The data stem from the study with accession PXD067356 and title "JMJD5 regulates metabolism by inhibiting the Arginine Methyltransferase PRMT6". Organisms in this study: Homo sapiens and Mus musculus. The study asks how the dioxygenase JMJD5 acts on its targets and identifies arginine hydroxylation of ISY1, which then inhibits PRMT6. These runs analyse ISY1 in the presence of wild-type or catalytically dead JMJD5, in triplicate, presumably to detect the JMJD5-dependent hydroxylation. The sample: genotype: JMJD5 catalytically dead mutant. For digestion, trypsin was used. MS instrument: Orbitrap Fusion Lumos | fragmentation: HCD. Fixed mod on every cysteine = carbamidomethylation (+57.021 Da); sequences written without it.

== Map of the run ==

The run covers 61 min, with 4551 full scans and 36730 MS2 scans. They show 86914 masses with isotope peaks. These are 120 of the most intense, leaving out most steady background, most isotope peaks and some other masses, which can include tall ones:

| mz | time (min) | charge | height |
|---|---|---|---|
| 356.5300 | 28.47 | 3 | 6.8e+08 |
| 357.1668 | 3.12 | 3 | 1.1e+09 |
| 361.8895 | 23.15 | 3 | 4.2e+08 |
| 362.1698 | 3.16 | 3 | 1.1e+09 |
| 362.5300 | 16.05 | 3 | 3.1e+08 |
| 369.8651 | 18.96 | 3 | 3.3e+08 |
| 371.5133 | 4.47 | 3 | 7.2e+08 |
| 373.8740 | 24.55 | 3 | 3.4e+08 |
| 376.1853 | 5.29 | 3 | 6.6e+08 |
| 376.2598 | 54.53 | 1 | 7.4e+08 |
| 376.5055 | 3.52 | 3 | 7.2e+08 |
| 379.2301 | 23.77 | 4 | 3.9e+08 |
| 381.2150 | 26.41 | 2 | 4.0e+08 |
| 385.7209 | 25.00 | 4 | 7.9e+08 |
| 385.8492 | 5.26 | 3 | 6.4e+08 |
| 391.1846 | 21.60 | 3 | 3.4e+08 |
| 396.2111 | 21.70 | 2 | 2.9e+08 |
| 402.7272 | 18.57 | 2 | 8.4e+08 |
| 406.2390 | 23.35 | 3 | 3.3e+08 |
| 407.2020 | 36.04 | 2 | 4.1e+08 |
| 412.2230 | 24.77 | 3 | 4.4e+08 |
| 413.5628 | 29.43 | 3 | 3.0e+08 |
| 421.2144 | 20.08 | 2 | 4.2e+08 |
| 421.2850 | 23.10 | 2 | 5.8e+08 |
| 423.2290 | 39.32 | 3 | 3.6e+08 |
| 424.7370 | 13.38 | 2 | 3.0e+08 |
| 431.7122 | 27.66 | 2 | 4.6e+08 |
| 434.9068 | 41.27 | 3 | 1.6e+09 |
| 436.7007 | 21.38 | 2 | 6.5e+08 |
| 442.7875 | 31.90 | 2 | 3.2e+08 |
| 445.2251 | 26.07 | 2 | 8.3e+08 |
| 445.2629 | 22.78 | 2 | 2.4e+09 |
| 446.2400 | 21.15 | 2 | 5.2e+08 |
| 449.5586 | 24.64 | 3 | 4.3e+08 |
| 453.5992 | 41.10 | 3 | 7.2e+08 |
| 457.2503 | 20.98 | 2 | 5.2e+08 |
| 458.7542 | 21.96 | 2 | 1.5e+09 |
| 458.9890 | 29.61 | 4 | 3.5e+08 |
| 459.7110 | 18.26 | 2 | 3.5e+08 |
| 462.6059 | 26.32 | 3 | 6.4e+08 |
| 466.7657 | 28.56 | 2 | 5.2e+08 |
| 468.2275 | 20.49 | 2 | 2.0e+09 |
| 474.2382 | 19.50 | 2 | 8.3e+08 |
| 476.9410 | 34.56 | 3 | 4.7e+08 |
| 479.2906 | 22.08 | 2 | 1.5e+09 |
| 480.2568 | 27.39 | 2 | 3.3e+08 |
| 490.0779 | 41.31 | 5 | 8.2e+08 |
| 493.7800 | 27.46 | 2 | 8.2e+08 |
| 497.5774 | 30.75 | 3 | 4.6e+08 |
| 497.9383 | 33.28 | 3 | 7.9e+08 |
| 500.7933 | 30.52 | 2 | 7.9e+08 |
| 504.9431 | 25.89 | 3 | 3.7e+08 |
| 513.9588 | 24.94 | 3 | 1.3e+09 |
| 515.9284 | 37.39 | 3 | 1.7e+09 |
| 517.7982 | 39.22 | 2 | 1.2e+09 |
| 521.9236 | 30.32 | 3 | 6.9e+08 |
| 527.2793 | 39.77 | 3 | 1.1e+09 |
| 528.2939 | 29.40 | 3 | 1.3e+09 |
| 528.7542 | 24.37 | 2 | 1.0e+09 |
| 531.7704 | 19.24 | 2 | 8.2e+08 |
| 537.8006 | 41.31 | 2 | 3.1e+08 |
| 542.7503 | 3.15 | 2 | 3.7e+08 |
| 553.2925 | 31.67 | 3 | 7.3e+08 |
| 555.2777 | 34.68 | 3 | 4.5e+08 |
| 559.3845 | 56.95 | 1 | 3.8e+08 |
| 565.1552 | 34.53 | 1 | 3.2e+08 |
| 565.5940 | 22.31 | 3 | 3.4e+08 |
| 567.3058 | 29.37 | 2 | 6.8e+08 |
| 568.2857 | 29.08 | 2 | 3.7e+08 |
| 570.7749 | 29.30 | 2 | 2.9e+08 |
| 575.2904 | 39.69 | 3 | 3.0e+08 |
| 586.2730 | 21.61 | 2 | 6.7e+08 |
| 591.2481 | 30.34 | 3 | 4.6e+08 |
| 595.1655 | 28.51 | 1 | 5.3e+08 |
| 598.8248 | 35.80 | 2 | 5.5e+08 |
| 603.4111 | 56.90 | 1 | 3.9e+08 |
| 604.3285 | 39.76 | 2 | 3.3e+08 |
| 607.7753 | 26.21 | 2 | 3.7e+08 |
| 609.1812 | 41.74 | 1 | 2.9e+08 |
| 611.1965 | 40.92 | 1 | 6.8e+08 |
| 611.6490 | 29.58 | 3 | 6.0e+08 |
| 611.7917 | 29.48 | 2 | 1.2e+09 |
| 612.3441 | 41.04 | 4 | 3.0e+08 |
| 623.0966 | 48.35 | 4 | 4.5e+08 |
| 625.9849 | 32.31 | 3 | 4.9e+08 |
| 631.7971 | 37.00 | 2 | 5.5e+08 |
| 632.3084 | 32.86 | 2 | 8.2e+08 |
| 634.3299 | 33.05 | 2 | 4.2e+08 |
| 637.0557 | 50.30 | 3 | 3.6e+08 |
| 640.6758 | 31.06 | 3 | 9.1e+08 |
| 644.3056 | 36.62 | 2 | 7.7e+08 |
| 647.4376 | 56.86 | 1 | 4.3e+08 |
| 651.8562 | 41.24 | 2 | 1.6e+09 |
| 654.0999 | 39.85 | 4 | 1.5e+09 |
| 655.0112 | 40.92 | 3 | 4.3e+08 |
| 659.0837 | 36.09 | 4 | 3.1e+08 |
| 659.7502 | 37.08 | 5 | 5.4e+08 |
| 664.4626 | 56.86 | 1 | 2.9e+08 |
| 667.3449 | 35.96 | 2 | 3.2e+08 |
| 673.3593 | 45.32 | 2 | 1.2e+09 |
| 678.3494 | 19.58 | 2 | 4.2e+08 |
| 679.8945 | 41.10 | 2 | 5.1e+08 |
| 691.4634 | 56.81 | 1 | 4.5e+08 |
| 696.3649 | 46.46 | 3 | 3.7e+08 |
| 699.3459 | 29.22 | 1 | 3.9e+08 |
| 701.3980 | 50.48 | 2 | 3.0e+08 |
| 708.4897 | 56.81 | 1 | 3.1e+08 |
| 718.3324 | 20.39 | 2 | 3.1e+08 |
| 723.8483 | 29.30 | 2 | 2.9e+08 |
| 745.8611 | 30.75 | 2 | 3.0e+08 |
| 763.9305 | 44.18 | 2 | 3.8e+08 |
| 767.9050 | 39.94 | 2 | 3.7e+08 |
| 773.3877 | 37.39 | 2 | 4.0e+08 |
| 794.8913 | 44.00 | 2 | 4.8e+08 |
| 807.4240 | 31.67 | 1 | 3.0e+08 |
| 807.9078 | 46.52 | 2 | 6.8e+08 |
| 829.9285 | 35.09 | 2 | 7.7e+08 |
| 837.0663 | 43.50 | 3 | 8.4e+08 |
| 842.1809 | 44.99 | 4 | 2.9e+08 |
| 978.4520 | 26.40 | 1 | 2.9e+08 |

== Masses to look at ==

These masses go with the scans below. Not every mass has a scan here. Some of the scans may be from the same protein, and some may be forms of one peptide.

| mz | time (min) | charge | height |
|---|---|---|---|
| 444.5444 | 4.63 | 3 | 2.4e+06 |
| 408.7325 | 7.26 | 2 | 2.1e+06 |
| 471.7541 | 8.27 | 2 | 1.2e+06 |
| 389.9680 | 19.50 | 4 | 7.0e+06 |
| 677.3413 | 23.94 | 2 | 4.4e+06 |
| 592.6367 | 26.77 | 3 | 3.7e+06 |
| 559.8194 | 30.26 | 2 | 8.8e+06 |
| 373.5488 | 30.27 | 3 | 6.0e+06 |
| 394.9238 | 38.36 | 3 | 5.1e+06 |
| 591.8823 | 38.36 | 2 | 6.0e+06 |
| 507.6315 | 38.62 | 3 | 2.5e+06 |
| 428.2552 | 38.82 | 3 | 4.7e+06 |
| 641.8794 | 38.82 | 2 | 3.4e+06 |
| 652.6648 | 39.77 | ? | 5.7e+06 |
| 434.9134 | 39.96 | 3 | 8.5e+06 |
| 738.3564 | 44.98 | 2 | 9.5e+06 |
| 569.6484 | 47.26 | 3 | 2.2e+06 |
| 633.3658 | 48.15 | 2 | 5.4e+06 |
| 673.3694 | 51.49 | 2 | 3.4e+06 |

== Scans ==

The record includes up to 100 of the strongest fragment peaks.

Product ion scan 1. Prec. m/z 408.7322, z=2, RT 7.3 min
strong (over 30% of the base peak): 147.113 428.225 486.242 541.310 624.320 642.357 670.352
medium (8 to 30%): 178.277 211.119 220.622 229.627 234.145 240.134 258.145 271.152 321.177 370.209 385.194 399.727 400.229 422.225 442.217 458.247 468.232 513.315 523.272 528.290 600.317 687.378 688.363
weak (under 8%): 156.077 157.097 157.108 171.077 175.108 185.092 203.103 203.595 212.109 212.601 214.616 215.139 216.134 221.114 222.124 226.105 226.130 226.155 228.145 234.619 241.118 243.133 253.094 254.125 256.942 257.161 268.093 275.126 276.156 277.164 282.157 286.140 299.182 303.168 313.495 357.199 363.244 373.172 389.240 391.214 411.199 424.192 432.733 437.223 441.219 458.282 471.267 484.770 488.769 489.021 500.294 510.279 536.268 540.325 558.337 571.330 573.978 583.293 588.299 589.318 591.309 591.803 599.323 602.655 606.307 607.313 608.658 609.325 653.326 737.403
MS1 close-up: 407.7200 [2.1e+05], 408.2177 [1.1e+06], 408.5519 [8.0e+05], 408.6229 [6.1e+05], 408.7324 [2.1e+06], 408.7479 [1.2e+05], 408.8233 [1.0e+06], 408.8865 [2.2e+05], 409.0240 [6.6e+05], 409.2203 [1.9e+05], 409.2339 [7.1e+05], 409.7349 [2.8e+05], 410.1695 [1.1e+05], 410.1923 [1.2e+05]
Annotation:
b6: 670.352
b4: 428.225
b5: 541.310
a6: 642.357
y1: 147.113
y2-H2O: 258.145
a5: 513.315
a4: 400.229
b2-NH3: 211.119
parent-H2O 2+: 399.727
y3: 389.240
b4-NH3: 411.199
y5: 589.318
b2: 228.145
y2: 276.156
b6-NH3: 653.326
b3: 299.182
b3-NH3: 282.157
b4 2+: 214.616
Candidate sequences:
#1 ARAELEK 90%
Protein: Kinesin-like protein KIF3A (KIF3A, Q9Y496) (or a close relative)

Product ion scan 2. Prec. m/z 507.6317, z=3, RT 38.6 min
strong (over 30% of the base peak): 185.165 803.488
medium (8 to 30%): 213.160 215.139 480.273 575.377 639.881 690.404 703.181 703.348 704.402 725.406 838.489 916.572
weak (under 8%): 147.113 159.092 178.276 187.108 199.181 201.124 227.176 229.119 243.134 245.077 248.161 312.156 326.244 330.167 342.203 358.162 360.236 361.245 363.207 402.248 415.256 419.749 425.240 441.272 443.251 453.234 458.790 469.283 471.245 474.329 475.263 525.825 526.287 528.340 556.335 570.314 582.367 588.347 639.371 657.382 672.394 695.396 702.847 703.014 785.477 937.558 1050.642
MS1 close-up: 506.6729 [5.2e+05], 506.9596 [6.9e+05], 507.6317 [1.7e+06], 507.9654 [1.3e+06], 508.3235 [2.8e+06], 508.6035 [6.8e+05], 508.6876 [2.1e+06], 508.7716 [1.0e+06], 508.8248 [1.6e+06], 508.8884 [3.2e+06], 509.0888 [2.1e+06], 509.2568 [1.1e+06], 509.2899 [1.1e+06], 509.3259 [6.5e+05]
Annotation:
y11 2+: 639.881
y12 2+: 704.402
a2: 215.139
y7: 838.489
y6: 725.406
y9 2+: 525.825
DIL internal: 342.203
a4: 443.251
b2: 243.134
y8: 937.558
b3: 358.162
y5: 588.347
y10 2+: 582.367
y12-H2O 2+: 695.396
y7 2+: 419.749
b4: 471.245
a3: 330.167
y8 2+: 469.283
y9: 1050.642
y6 2+: 363.207
y3: 360.236
y1: 147.113
y4: 475.263
y2-NH3: 187.108
b4-H2O: 453.234
Candidate sequences:
#1 IEDILVLHLDRGK 99%
Protein: Type II inositol 1,4,5-trisphosphate 5-phosphatase (INPP5B, P32019) (or a close relative)
Probably mixed in: VIIDTLITK (2+), giving b2 213.160, y2 248.161, b3 326.244, y3 361.245, b4 441.272, y4 474.329, y5 575.377, y6 690.404, y7 803.488, y8 916.572

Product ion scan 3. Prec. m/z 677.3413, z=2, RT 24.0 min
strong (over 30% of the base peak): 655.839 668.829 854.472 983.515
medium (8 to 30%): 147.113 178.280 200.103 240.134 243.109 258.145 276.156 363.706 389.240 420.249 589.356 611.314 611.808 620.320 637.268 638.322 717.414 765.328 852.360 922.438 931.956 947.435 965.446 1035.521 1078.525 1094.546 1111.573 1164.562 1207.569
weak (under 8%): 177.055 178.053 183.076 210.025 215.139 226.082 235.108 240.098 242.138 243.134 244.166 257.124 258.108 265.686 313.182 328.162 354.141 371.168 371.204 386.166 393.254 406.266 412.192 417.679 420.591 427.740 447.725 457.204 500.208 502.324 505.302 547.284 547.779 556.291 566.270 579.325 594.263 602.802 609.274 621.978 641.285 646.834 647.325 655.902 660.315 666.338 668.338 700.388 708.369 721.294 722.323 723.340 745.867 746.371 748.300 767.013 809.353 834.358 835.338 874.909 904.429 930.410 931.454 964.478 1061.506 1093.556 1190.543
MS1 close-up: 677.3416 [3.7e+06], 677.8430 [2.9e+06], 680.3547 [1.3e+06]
Annotation:
parent-NH3 2+: 668.829
y7: 854.472
y8: 983.515
y1: 147.113
y2-H2O: 258.145
y9: 1111.573
y2: 276.156
y10-NH3 2+: 611.808
b9: 1078.525
y6: 717.414
b8: 965.446
y5: 589.356
y3: 389.240
b10: 1207.569
b7: 852.360
b6: 765.328
b2: 243.109
b8-H2O: 947.435
y10-H2O 2+: 611.314
y9-NH3: 1094.546
y10 2+: 620.320
b5: 637.268
b10-NH3: 1190.543
y9-H2O 2+: 547.284
b9-NH3: 1061.506
b3: 371.168
y4: 502.324
y9 2+: 556.291
y6-NH3: 700.388
y9-NH3 2+: 547.779
QE internal: 258.108
QQ internal: 257.124
QE-H2O internal: 240.098
y7 2+: 427.740
y9-H2O: 1093.556
b3-NH3: 354.141
b7-H2O 2+: 417.679
b7-NH3: 835.338
parent-H2O 2+: 668.338
QQE internal: 386.166
a5: 609.274
b2-NH3: 226.082
b4: 500.208
b6-NH3: 748.300
LE-CO internal: 215.139
LE internal: 243.134
Candidate sequences:
#1 (carb)-AQQEHQSLLEK 85%
Protein: Kinesin-like protein KIF3A (KIF3A, Q9Y496)

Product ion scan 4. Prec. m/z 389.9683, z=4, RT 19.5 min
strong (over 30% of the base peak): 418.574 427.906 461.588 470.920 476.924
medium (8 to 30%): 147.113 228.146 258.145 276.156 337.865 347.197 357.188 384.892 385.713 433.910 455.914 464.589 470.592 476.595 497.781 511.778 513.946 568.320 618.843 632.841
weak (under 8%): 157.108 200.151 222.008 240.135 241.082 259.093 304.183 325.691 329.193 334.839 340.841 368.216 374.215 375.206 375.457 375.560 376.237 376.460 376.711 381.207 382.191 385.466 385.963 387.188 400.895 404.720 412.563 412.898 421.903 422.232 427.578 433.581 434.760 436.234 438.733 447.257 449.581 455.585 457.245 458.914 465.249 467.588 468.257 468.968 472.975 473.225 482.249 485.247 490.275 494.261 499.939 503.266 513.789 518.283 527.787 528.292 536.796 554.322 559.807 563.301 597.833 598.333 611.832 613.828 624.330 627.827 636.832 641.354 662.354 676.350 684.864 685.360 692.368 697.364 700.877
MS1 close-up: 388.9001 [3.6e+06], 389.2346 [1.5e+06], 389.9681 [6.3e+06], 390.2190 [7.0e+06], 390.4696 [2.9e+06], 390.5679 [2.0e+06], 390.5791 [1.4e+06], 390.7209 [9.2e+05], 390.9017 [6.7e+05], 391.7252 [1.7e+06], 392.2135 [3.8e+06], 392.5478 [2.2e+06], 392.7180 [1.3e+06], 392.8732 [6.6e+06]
Annotation:
b10 3+: 427.906
b11 3+: 470.920
b8-NH3 2+: 511.778
b8 3+: 347.197
b10-NH3 2+: 632.841
y1: 147.113
b9-NH3 2+: 568.320
y2-H2O: 258.145
b9 3+: 384.892
b3: 357.188
b2: 228.146
parent-NH3 4+: 385.713
y2: 276.156
y3-H2O: 387.188
b4: 485.247
parent-NH3 4+ isotope: 385.963
b7 3+: 304.183
a3: 329.193
y11 3+: 467.588
y11 2+: 700.877
b7-NH3 2+: 447.257
y8-NH3 2+: 528.292
b5: 598.333
b11-NH3 2+: 697.364
a2: 200.151
y4: 518.283
parent-H2O 4+: 385.466
y9 3+: 400.895
b10 2+: 641.354
y11-NH3 2+: 692.368
Candidate sequences:
#1 RAEQLRRELEEK 99%
Protein: Kinesin-like protein KIF3A (KIF3A, Q9Y496)

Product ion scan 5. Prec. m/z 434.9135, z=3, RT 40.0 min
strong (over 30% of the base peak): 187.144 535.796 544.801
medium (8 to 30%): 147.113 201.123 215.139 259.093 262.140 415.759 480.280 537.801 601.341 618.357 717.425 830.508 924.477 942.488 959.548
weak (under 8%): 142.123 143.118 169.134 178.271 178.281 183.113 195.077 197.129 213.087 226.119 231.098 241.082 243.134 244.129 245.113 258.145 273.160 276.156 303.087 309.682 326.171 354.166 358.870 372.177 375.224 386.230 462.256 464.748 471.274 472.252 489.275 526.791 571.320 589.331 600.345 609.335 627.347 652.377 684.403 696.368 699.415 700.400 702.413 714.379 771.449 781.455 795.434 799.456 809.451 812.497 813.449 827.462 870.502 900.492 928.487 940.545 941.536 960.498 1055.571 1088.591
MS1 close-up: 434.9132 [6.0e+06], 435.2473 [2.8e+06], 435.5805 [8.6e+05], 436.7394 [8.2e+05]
Annotation:
a2: 187.144
y9 2+: 544.801
y9-H2O 2+: 535.796
b2: 215.139
y6: 717.425
SL internal: 201.123
y7: 830.508
y8 2+: 480.280
y1: 147.113
y10 2+: 601.341
y8: 959.548
y2: 262.140
EE internal: 259.093
y5: 618.357
y7 2+: 415.759
EE-CO internal: 231.098
y8-H2O 2+: 471.274
LE internal: 243.134
EE-H2O internal: 241.082
LEE internal: 372.177
y4: 462.256
y8-H2O: 941.536
y9: 1088.591
y6-NH3: 700.400
LEE-H2O internal: 354.166
b2-H2O: 197.129
RSLD internal: 472.252
y6-H2O: 699.415
y5-H2O: 600.345
y2-H2O: 244.129
b3-H2O: 326.171
SL-H2O internal: 183.113
y5 2+: 309.682
y7-H2O: 812.497
y2-NH3: 245.113
y3: 375.224
Candidate sequences:
#1 TLEEIVRSLDK 99%
Protein: Type II inositol 1,4,5-trisphosphate 5-phosphatase (INPP5B, P32019)

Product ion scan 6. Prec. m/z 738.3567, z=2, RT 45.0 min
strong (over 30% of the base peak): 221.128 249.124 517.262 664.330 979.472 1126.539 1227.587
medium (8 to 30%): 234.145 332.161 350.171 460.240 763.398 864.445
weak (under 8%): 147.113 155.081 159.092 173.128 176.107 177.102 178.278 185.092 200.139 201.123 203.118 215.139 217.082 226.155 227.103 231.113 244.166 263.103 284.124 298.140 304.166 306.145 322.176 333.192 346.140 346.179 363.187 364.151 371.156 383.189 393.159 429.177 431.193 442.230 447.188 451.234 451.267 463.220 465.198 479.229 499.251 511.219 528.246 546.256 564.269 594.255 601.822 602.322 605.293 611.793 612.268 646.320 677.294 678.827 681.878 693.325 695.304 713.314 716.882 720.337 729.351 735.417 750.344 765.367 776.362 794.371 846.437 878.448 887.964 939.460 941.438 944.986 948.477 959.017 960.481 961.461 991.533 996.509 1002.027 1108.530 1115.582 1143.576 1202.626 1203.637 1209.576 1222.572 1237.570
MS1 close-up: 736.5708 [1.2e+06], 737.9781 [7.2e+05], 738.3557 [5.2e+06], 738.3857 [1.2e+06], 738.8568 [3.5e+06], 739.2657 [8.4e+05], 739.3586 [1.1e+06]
Annotation:
a2: 221.128
y11: 1227.587
y6: 664.330
y9: 979.472
y10: 1126.539
b2: 249.124
y5: 517.262
y8: 864.445
y4: 460.240
y7: 763.398
b3: 350.171
b3-H2O: 332.161
y2: 234.145
parent-H2O 2+: 729.351
TFD internal: 364.151
y11-H2O: 1209.576
y12-H2O 2+: 678.827
y1: 147.113
y9-H2O: 961.461
b4-H2O: 479.229
y11-H2O 2+: 605.293
TFD-H2O internal: 346.140
b5-H2O: 594.255
y10-H2O: 1108.530
b7-H2O: 794.371
y5-H2O: 499.251
TFDT internal: 465.198
FGPE internal: 431.193
GPE internal: 284.124
y6-H2O: 646.320
FTFD internal: 511.219
b2-H2O: 231.113
VFG internal: 304.166
b6-H2O: 695.304
b8-H2O: 941.438
FD internal: 263.103
PE internal: 227.103
b5: 612.268
TV internal: 201.123
y4-H2O: 442.230
DT internal: 217.082
y8-H2O: 846.437
y3: 363.187
b6: 713.314
GPES internal: 371.156
a3: 322.176
TV-CO internal: 173.128
GP internal: 155.081
FDTV internal: 463.220
Candidate sequences:
#1 TFTFDTVFGPESK 99%
Protein: Kinesin-like protein KIF3A (KIF3A, Q9Y496)

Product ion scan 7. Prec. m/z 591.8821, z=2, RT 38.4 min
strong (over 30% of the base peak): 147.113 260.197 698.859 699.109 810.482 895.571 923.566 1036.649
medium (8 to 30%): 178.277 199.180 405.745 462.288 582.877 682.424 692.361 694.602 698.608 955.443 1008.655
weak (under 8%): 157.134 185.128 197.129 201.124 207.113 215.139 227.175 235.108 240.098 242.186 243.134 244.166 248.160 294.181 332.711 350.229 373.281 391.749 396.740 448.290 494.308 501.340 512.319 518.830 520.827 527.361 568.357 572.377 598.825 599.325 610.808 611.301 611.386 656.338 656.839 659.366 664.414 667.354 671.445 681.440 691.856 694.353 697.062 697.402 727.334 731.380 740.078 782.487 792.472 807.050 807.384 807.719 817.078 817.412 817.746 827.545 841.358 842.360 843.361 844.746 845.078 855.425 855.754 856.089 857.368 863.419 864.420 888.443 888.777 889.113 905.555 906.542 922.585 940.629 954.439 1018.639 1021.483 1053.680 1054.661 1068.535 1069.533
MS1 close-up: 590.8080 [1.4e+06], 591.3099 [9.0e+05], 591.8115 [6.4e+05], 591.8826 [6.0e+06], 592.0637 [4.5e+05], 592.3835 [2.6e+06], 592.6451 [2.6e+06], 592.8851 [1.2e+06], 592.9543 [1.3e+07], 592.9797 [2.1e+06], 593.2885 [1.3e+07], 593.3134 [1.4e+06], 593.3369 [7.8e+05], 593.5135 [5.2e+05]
Annotation:
b8: 923.566
b7: 810.482
b9: 1036.649
y1: 147.113
a8: 895.571
y2: 260.197
parent-H2O 2+: 582.877
b7 2+: 405.745
a9: 1008.655
LL-CO internal: 199.180
b6: 682.424
b8 2+: 462.288
y3: 373.281
y9 2+: 527.361
b6-H2O: 664.414
a2: 215.139
LL internal: 227.175
b6-H2O 2+: 332.711
y2-H2O: 242.186
b7-H2O 2+: 396.740
b7-H2O: 792.472
b2: 243.134
y5: 572.377
y6: 671.445
b8-H2O: 905.555
b4: 512.319
y8: 940.629
a7: 782.487
y4: 501.340
b5: 611.386
b9-H2O: 1018.639
y7: 827.545
b9 2+: 518.830
b4-H2O: 494.308
b8-NH3: 906.542
Candidate sequences:
#1 ELLRVAQILK 99%
Protein: ATP synthase peripheral stalk subunit OSCP, mitochondrial (ATP5PO, P48047)

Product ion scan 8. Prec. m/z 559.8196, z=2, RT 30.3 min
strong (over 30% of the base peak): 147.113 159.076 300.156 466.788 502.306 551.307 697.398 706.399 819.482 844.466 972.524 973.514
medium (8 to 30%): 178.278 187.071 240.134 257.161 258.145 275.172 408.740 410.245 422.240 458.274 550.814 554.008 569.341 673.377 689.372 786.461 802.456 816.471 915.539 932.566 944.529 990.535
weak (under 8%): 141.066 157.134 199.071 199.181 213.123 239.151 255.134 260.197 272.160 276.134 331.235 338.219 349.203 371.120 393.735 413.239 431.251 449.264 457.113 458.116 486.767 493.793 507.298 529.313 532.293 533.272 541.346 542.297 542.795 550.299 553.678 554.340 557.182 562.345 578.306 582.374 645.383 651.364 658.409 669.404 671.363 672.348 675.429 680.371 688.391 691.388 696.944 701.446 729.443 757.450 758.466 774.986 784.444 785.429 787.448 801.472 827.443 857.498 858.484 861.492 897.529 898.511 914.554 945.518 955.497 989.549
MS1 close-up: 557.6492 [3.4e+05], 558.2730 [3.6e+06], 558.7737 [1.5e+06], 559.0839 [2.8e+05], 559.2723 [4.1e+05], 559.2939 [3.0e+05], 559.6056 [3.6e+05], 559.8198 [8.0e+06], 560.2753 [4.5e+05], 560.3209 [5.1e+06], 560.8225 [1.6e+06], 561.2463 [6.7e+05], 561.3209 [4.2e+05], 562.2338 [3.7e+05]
Annotation:
b8: 972.524
b7: 844.466
y8 2+: 502.306
y6: 819.482
parent-NH3 2+: 551.307
y1: 147.113
y7 2+: 466.788
b6: 697.398
y5: 706.399
a2: 159.076
b3: 300.156
y7: 932.566
a7: 816.471
b2: 187.071
y2-NH3: 258.145
y6-NH3: 802.456
a8: 944.529
b5: 569.341
y5-NH3: 689.372
y2: 275.172
y2-H2O: 257.161
y7-NH3: 915.539
parent-H2O 2+: 550.814
y7-NH3 2+: 458.274
y6 2+: 410.245
y3: 422.240
y8-NH3 2+: 493.793
y4: 550.299
a6: 669.404
QF internal: 276.134
b8 2+: 486.767
b6 2+: 349.203
b4: 413.239
a3: 272.160
b8-NH3: 955.497
y4-NH3: 533.272
b6-NH3: 680.371
b7-NH3: 827.443
a5: 541.346
Candidate sequences:
#1 DALLRQFQK 99%
Protein: Kinesin-like protein KIF3A (KIF3A, Q9Y496)

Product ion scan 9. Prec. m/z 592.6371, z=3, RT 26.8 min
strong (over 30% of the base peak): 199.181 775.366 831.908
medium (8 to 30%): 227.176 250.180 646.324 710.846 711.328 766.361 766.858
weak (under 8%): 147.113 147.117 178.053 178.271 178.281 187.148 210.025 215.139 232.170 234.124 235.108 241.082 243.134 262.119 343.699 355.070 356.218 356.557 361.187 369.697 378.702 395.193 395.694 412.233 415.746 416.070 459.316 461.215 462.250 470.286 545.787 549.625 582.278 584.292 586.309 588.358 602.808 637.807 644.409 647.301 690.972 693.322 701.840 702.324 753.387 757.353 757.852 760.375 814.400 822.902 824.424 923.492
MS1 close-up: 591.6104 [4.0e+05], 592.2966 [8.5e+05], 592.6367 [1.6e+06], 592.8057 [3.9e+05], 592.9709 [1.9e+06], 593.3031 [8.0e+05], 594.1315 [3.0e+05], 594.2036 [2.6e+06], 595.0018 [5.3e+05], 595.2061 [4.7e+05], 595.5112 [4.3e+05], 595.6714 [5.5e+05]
Annotation:
y12 2+: 775.366
a2: 199.181
y13 2+: 831.908
y11 2+: 710.846
y10 2+: 646.324
y12-NH3 2+: 766.858
b2: 227.176
y12-H2O 2+: 766.361
y11-H2O 2+: 701.840
y9 2+: 602.808
LE internal: 243.134
LE-CO internal: 215.139
y6 2+: 415.746
y8 2+: 545.787
y3: 459.316
y4: 588.358
y1: 147.113
b3: 356.218
y10-NH3 2+: 637.807
y13-H2O 2+: 822.902
Candidate sequences:
#1 LLEESNMELEERRK 99%
Protein: Kinesin-like protein KIF3A (KIF3A, Q9Y496)

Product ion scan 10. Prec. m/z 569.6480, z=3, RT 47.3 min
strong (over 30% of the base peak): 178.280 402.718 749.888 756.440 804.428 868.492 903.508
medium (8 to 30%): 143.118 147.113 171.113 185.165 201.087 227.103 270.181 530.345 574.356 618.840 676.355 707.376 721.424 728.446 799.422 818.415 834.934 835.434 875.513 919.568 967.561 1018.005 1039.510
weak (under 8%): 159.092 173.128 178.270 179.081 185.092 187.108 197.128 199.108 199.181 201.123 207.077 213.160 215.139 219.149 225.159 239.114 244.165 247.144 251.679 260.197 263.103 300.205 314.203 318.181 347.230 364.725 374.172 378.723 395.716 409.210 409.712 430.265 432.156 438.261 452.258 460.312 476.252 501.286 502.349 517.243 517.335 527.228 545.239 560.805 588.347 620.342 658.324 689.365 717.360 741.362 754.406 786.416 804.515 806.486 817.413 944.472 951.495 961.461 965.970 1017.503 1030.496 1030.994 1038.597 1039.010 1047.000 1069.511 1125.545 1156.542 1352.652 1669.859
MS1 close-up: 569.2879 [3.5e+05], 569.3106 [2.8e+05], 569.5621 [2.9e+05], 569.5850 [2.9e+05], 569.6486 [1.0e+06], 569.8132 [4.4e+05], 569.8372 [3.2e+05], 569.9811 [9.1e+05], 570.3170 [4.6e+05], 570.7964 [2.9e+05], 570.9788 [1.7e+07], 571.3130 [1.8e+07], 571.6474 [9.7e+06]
Annotation:
b6: 756.440
y7: 804.428
y7 2+: 402.718
b7: 903.508
y6: 707.376
b4: 530.345
a6: 728.446
a7: 875.513
y1: 147.113
y7-H2O: 786.416
b5 2+: 314.203
y5: 620.342
y8: 951.495
y8 2+: 476.252
PSCSL internal: 545.239
y2: 260.197
a4: 502.349
PSCSLL internal: 658.324
b6 2+: 378.723
y6-H2O: 689.365
b7 2+: 452.258
y4: 460.312
PEF internal: 374.172
PSCS internal: 432.156
Candidate sequences:
#1 LRFLPEFPSCSLLK 99%
Protein: Leucine-rich repeat-containing protein 40 (LRRC40, Q9H9A6)

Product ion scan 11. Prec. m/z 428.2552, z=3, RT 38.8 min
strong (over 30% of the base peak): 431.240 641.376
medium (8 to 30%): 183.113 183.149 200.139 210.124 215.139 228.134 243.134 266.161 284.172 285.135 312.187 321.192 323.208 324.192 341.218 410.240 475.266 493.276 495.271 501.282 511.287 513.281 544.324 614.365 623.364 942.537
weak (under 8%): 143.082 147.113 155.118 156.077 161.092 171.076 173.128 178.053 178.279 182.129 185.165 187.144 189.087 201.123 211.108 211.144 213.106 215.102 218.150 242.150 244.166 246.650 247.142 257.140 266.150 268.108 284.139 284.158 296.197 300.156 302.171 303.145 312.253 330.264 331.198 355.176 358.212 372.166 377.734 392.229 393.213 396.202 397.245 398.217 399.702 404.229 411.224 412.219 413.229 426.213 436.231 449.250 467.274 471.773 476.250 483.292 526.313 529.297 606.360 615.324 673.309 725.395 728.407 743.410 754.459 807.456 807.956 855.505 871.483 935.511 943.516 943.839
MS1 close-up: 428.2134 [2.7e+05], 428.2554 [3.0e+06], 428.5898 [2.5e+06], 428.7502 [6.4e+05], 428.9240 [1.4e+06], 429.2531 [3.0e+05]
Annotation:
y5: 641.376
y3: 431.240
y5 2+: 321.192
IS-H2O internal: 183.113
b5-H2O: 511.287
y2: 284.172
FH internal: 285.135
a2: 200.139
y4: 544.324
b2: 228.134
LP-CO internal: 183.149
PIFH internal: 495.271
y2-H2O: 266.161
TL internal: 215.139
b2-H2O: 210.124
b3-H2O: 323.208
b3: 341.218
b3-NH3: 324.192
b4-H2O: 410.240
y8: 942.537
LP internal: 211.144
FH-CO internal: 257.140
y6: 754.459
y1: 147.113
IST-H2O internal: 284.158
PIF internal: 358.212
b5: 529.297
y3-H2O: 413.229
IFH internal: 398.217
y7: 855.505
ST-H2O internal: 171.076
y8 2+: 471.773
IS internal: 201.123
ST internal: 189.087
TL-CO internal: 187.144
y6 2+: 377.734
y4-H2O: 526.313
b2-NH3: 211.108
IS-CO internal: 173.128
IST internal: 302.171
b4-NH3: 411.224
ST-CO internal: 161.092
Candidate sequences:
#1 QVISTLPIFHK 99%
Protein: Type II inositol 1,4,5-trisphosphate 5-phosphatase (INPP5B, P32019)

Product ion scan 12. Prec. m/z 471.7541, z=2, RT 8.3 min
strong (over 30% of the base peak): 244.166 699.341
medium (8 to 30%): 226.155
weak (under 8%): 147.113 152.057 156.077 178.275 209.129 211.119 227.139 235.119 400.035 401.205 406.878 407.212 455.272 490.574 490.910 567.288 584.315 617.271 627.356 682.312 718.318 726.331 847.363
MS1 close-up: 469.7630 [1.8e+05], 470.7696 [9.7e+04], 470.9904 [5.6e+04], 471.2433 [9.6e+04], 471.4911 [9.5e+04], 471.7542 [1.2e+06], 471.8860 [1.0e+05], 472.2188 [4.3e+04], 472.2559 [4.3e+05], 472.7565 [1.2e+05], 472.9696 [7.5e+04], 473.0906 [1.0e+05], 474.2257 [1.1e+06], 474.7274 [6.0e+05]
Annotation:
b6: 699.341
y2: 244.166
y2-H2O: 226.155
y1: 147.113
b5: 584.315
b5-NH3: 567.288
b2-NH3: 211.119
y2-NH3: 227.139
b4: 455.272
b6-NH3: 682.312
Candidate sequences:
#1 ARINEDPK 99%
Protein: Kinesin-like protein KIF3A (KIF3A, Q9Y496)

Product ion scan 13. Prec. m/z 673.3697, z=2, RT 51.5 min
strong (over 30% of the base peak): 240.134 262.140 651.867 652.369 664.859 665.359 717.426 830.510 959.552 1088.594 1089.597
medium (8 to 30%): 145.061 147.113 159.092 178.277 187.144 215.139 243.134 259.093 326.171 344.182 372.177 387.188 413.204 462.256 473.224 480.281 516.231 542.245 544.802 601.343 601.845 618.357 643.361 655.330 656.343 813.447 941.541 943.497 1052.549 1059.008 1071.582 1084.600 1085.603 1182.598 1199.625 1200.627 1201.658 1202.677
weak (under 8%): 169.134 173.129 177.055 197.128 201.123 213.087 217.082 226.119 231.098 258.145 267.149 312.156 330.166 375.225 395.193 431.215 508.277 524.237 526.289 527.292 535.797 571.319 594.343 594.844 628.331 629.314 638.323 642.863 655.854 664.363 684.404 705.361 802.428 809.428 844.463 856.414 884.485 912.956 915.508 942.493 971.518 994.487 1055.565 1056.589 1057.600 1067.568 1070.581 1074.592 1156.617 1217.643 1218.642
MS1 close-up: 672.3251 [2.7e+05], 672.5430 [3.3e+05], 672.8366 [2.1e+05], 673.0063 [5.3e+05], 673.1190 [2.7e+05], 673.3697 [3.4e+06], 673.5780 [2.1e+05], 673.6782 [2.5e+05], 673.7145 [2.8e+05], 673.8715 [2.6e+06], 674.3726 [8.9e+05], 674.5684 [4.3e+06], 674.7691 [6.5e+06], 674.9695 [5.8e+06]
Relative to scan 5, the neutral mass is about 43.01 Da heavier. Recurring here: scan 5's y5, y6, y7, y8, y8 2+, y9, y9 2+ and y10 2+. Moved by the same mass: scan 5's b2 to 258.145.
Annotation:
parent-NH3 2+ isotope: 665.359
parent-NH3 2+: 664.859
y8: 959.552
y9 isotope: 1089.597
b2-H2O: 240.134
y9: 1088.594
y6: 717.426
y2: 262.140
y7: 830.510
y1: 147.113
y10 2+ isotope: 601.845
y5: 618.357
y10 2+: 601.343
LE-CO internal: 215.139
b3: 387.188
LE internal: 243.134
b4: 516.231
b10: 1199.625
y9 2+: 544.802
b9 isotope: 1085.603
b9: 1084.600
y8 2+: 480.281
LEE internal: 372.177
y4: 462.256
b1: 145.061
y9-H2O isotope: 1071.582
y8-H2O: 941.541
EE internal: 259.093
b10-NH3: 1182.598
b2: 258.145
y9-H2O: 1070.581
b7: 884.485
parent-H2O 2+: 664.363
y9-H2O 2+: 535.797
b5: 629.314
SL internal: 201.123
b8: 971.518
SL-CO internal: 173.129
b9-NH3: 1067.568
EE-CO internal: 231.098
y3: 375.225
Candidate sequences:
#1 (carb)-TLEEIVRSLDK 90%
Protein: Type II inositol 1,4,5-trisphosphate 5-phosphatase (INPP5B, P32019)

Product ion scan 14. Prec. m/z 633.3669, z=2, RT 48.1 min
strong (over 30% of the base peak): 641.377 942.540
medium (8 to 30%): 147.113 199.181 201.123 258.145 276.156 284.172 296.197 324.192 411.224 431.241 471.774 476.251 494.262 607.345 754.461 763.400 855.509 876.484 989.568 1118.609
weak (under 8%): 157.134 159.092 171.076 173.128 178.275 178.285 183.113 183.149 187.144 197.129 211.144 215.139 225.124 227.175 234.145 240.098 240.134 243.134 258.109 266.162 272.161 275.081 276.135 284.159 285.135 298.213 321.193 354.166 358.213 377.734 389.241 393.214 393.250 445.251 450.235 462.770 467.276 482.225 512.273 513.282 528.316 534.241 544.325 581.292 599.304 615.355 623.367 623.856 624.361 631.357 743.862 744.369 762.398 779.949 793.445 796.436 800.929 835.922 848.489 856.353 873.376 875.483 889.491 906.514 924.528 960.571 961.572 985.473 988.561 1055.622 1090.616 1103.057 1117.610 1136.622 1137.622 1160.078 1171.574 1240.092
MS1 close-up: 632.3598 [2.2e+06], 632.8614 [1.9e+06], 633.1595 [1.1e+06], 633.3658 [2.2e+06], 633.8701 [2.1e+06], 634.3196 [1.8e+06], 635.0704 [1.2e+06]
Against scan 11, this peptide measures about 17.02 Da lighter. The peaks in common include that scan's y4, y5, y5 2+, y6, y6 2+, y7, y8 and y8 2+. Moved by the same mass: that scan's b3 to 324.192, b5 to 512.273.
Annotation:
y5: 641.377
y8: 942.540
b3: 324.192
y6: 754.461
y7: 855.509
b5-H2O: 494.262
y1: 147.113
y8 2+: 471.774
y3: 431.241
y2: 284.172
a3: 296.197
b6-H2O: 607.345
IS internal: 201.123
b4: 411.224
IS-CO internal: 173.128
LP-CO internal: 183.149
b4-H2O: 393.214
a2: 183.113
TL internal: 215.139
TL-H2O internal: 197.129
parent-H2O 2+: 624.361
y9 2+: 528.316
TL-CO internal: 187.144
LP internal: 211.144
y2-H2O: 266.162
y5 2+: 321.193
FH internal: 285.135
y8-H2O: 924.528
b5: 512.273
y4: 544.325
y6 2+: 377.734
y9: 1055.622
PIF internal: 358.213
y8-H2O 2+: 462.770
Candidate sequences:
#1 (pyro)-QVISTLPIFHK 99%
Protein: Type II inositol 1,4,5-trisphosphate 5-phosphatase (INPP5B, P32019)

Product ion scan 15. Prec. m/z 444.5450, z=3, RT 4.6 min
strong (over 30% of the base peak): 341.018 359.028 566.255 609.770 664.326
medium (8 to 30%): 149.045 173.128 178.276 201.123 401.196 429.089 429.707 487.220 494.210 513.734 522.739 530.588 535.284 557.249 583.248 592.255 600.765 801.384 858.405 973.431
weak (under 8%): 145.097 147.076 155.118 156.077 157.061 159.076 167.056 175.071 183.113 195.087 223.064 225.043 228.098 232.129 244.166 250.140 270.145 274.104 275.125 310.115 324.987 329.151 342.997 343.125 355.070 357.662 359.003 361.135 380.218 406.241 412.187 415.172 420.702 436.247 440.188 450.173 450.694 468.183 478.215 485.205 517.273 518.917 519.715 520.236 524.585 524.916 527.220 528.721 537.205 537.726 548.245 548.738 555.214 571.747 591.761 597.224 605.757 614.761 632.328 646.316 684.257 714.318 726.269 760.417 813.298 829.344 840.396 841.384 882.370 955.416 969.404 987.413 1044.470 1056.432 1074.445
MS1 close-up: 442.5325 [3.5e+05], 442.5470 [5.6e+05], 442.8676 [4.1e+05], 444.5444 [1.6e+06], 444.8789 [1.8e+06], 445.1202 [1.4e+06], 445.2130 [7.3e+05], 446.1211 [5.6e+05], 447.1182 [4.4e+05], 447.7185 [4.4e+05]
Annotation: no ion series assigned
Candidate sequences: not identified

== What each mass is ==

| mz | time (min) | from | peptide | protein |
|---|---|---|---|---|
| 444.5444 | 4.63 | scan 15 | unknown | - |
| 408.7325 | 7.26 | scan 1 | ARAELEK | KIF3A (or a close relative) |
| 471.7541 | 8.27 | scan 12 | ARINEDPK | KIF3A |
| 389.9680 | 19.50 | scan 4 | RAEQLRRELEEK | KIF3A |
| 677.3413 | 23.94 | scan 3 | (carb)-AQQEHQSLLEK | KIF3A |
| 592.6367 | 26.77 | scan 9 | LLEESNMELEERRK | KIF3A |
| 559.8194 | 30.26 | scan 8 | DALLRQFQK | KIF3A |
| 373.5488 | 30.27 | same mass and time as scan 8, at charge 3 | DALLRQFQK | KIF3A |
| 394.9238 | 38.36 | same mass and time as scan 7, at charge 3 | ELLRVAQILK | ATP5PO |
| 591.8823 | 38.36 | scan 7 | ELLRVAQILK | ATP5PO |
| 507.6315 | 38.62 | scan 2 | IEDILVLHLDRGK | INPP5B (or a close relative) |
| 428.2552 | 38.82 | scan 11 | QVISTLPIFHK | INPP5B |
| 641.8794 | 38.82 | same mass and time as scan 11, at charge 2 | QVISTLPIFHK | INPP5B |
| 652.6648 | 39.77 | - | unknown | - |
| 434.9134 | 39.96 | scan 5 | TLEEIVRSLDK | INPP5B |
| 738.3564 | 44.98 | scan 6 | TFTFDTVFGPESK | KIF3A |
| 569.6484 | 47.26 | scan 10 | LRFLPEFPSCSLLK | LRRC40 |
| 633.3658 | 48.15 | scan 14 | (pyro)-QVISTLPIFHK | INPP5B |
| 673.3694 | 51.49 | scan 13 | (carb)-TLEEIVRSLDK | INPP5B |

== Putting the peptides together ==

- Scans 1, 3, 4, 6, 8, 9 and 12: 7 peptides of Kinesin-like protein KIF3A (KIF3A, Q9Y496). These scans cover residues 60-72, 349-365, 447-453, 461-471 and 496-521 of its 699 residues. 1 of the peptides could also come from a close relative.
- Scans 2, 5, 11, 13 and 14: 3 peptides of Type II inositol 1,4,5-trisphosphate 5-phosphatase (INPP5B, P32019). These scans cover residues 651-661, 757-769 and 918-928 of its 993 residues. 1 of the peptides could also come from a close relative.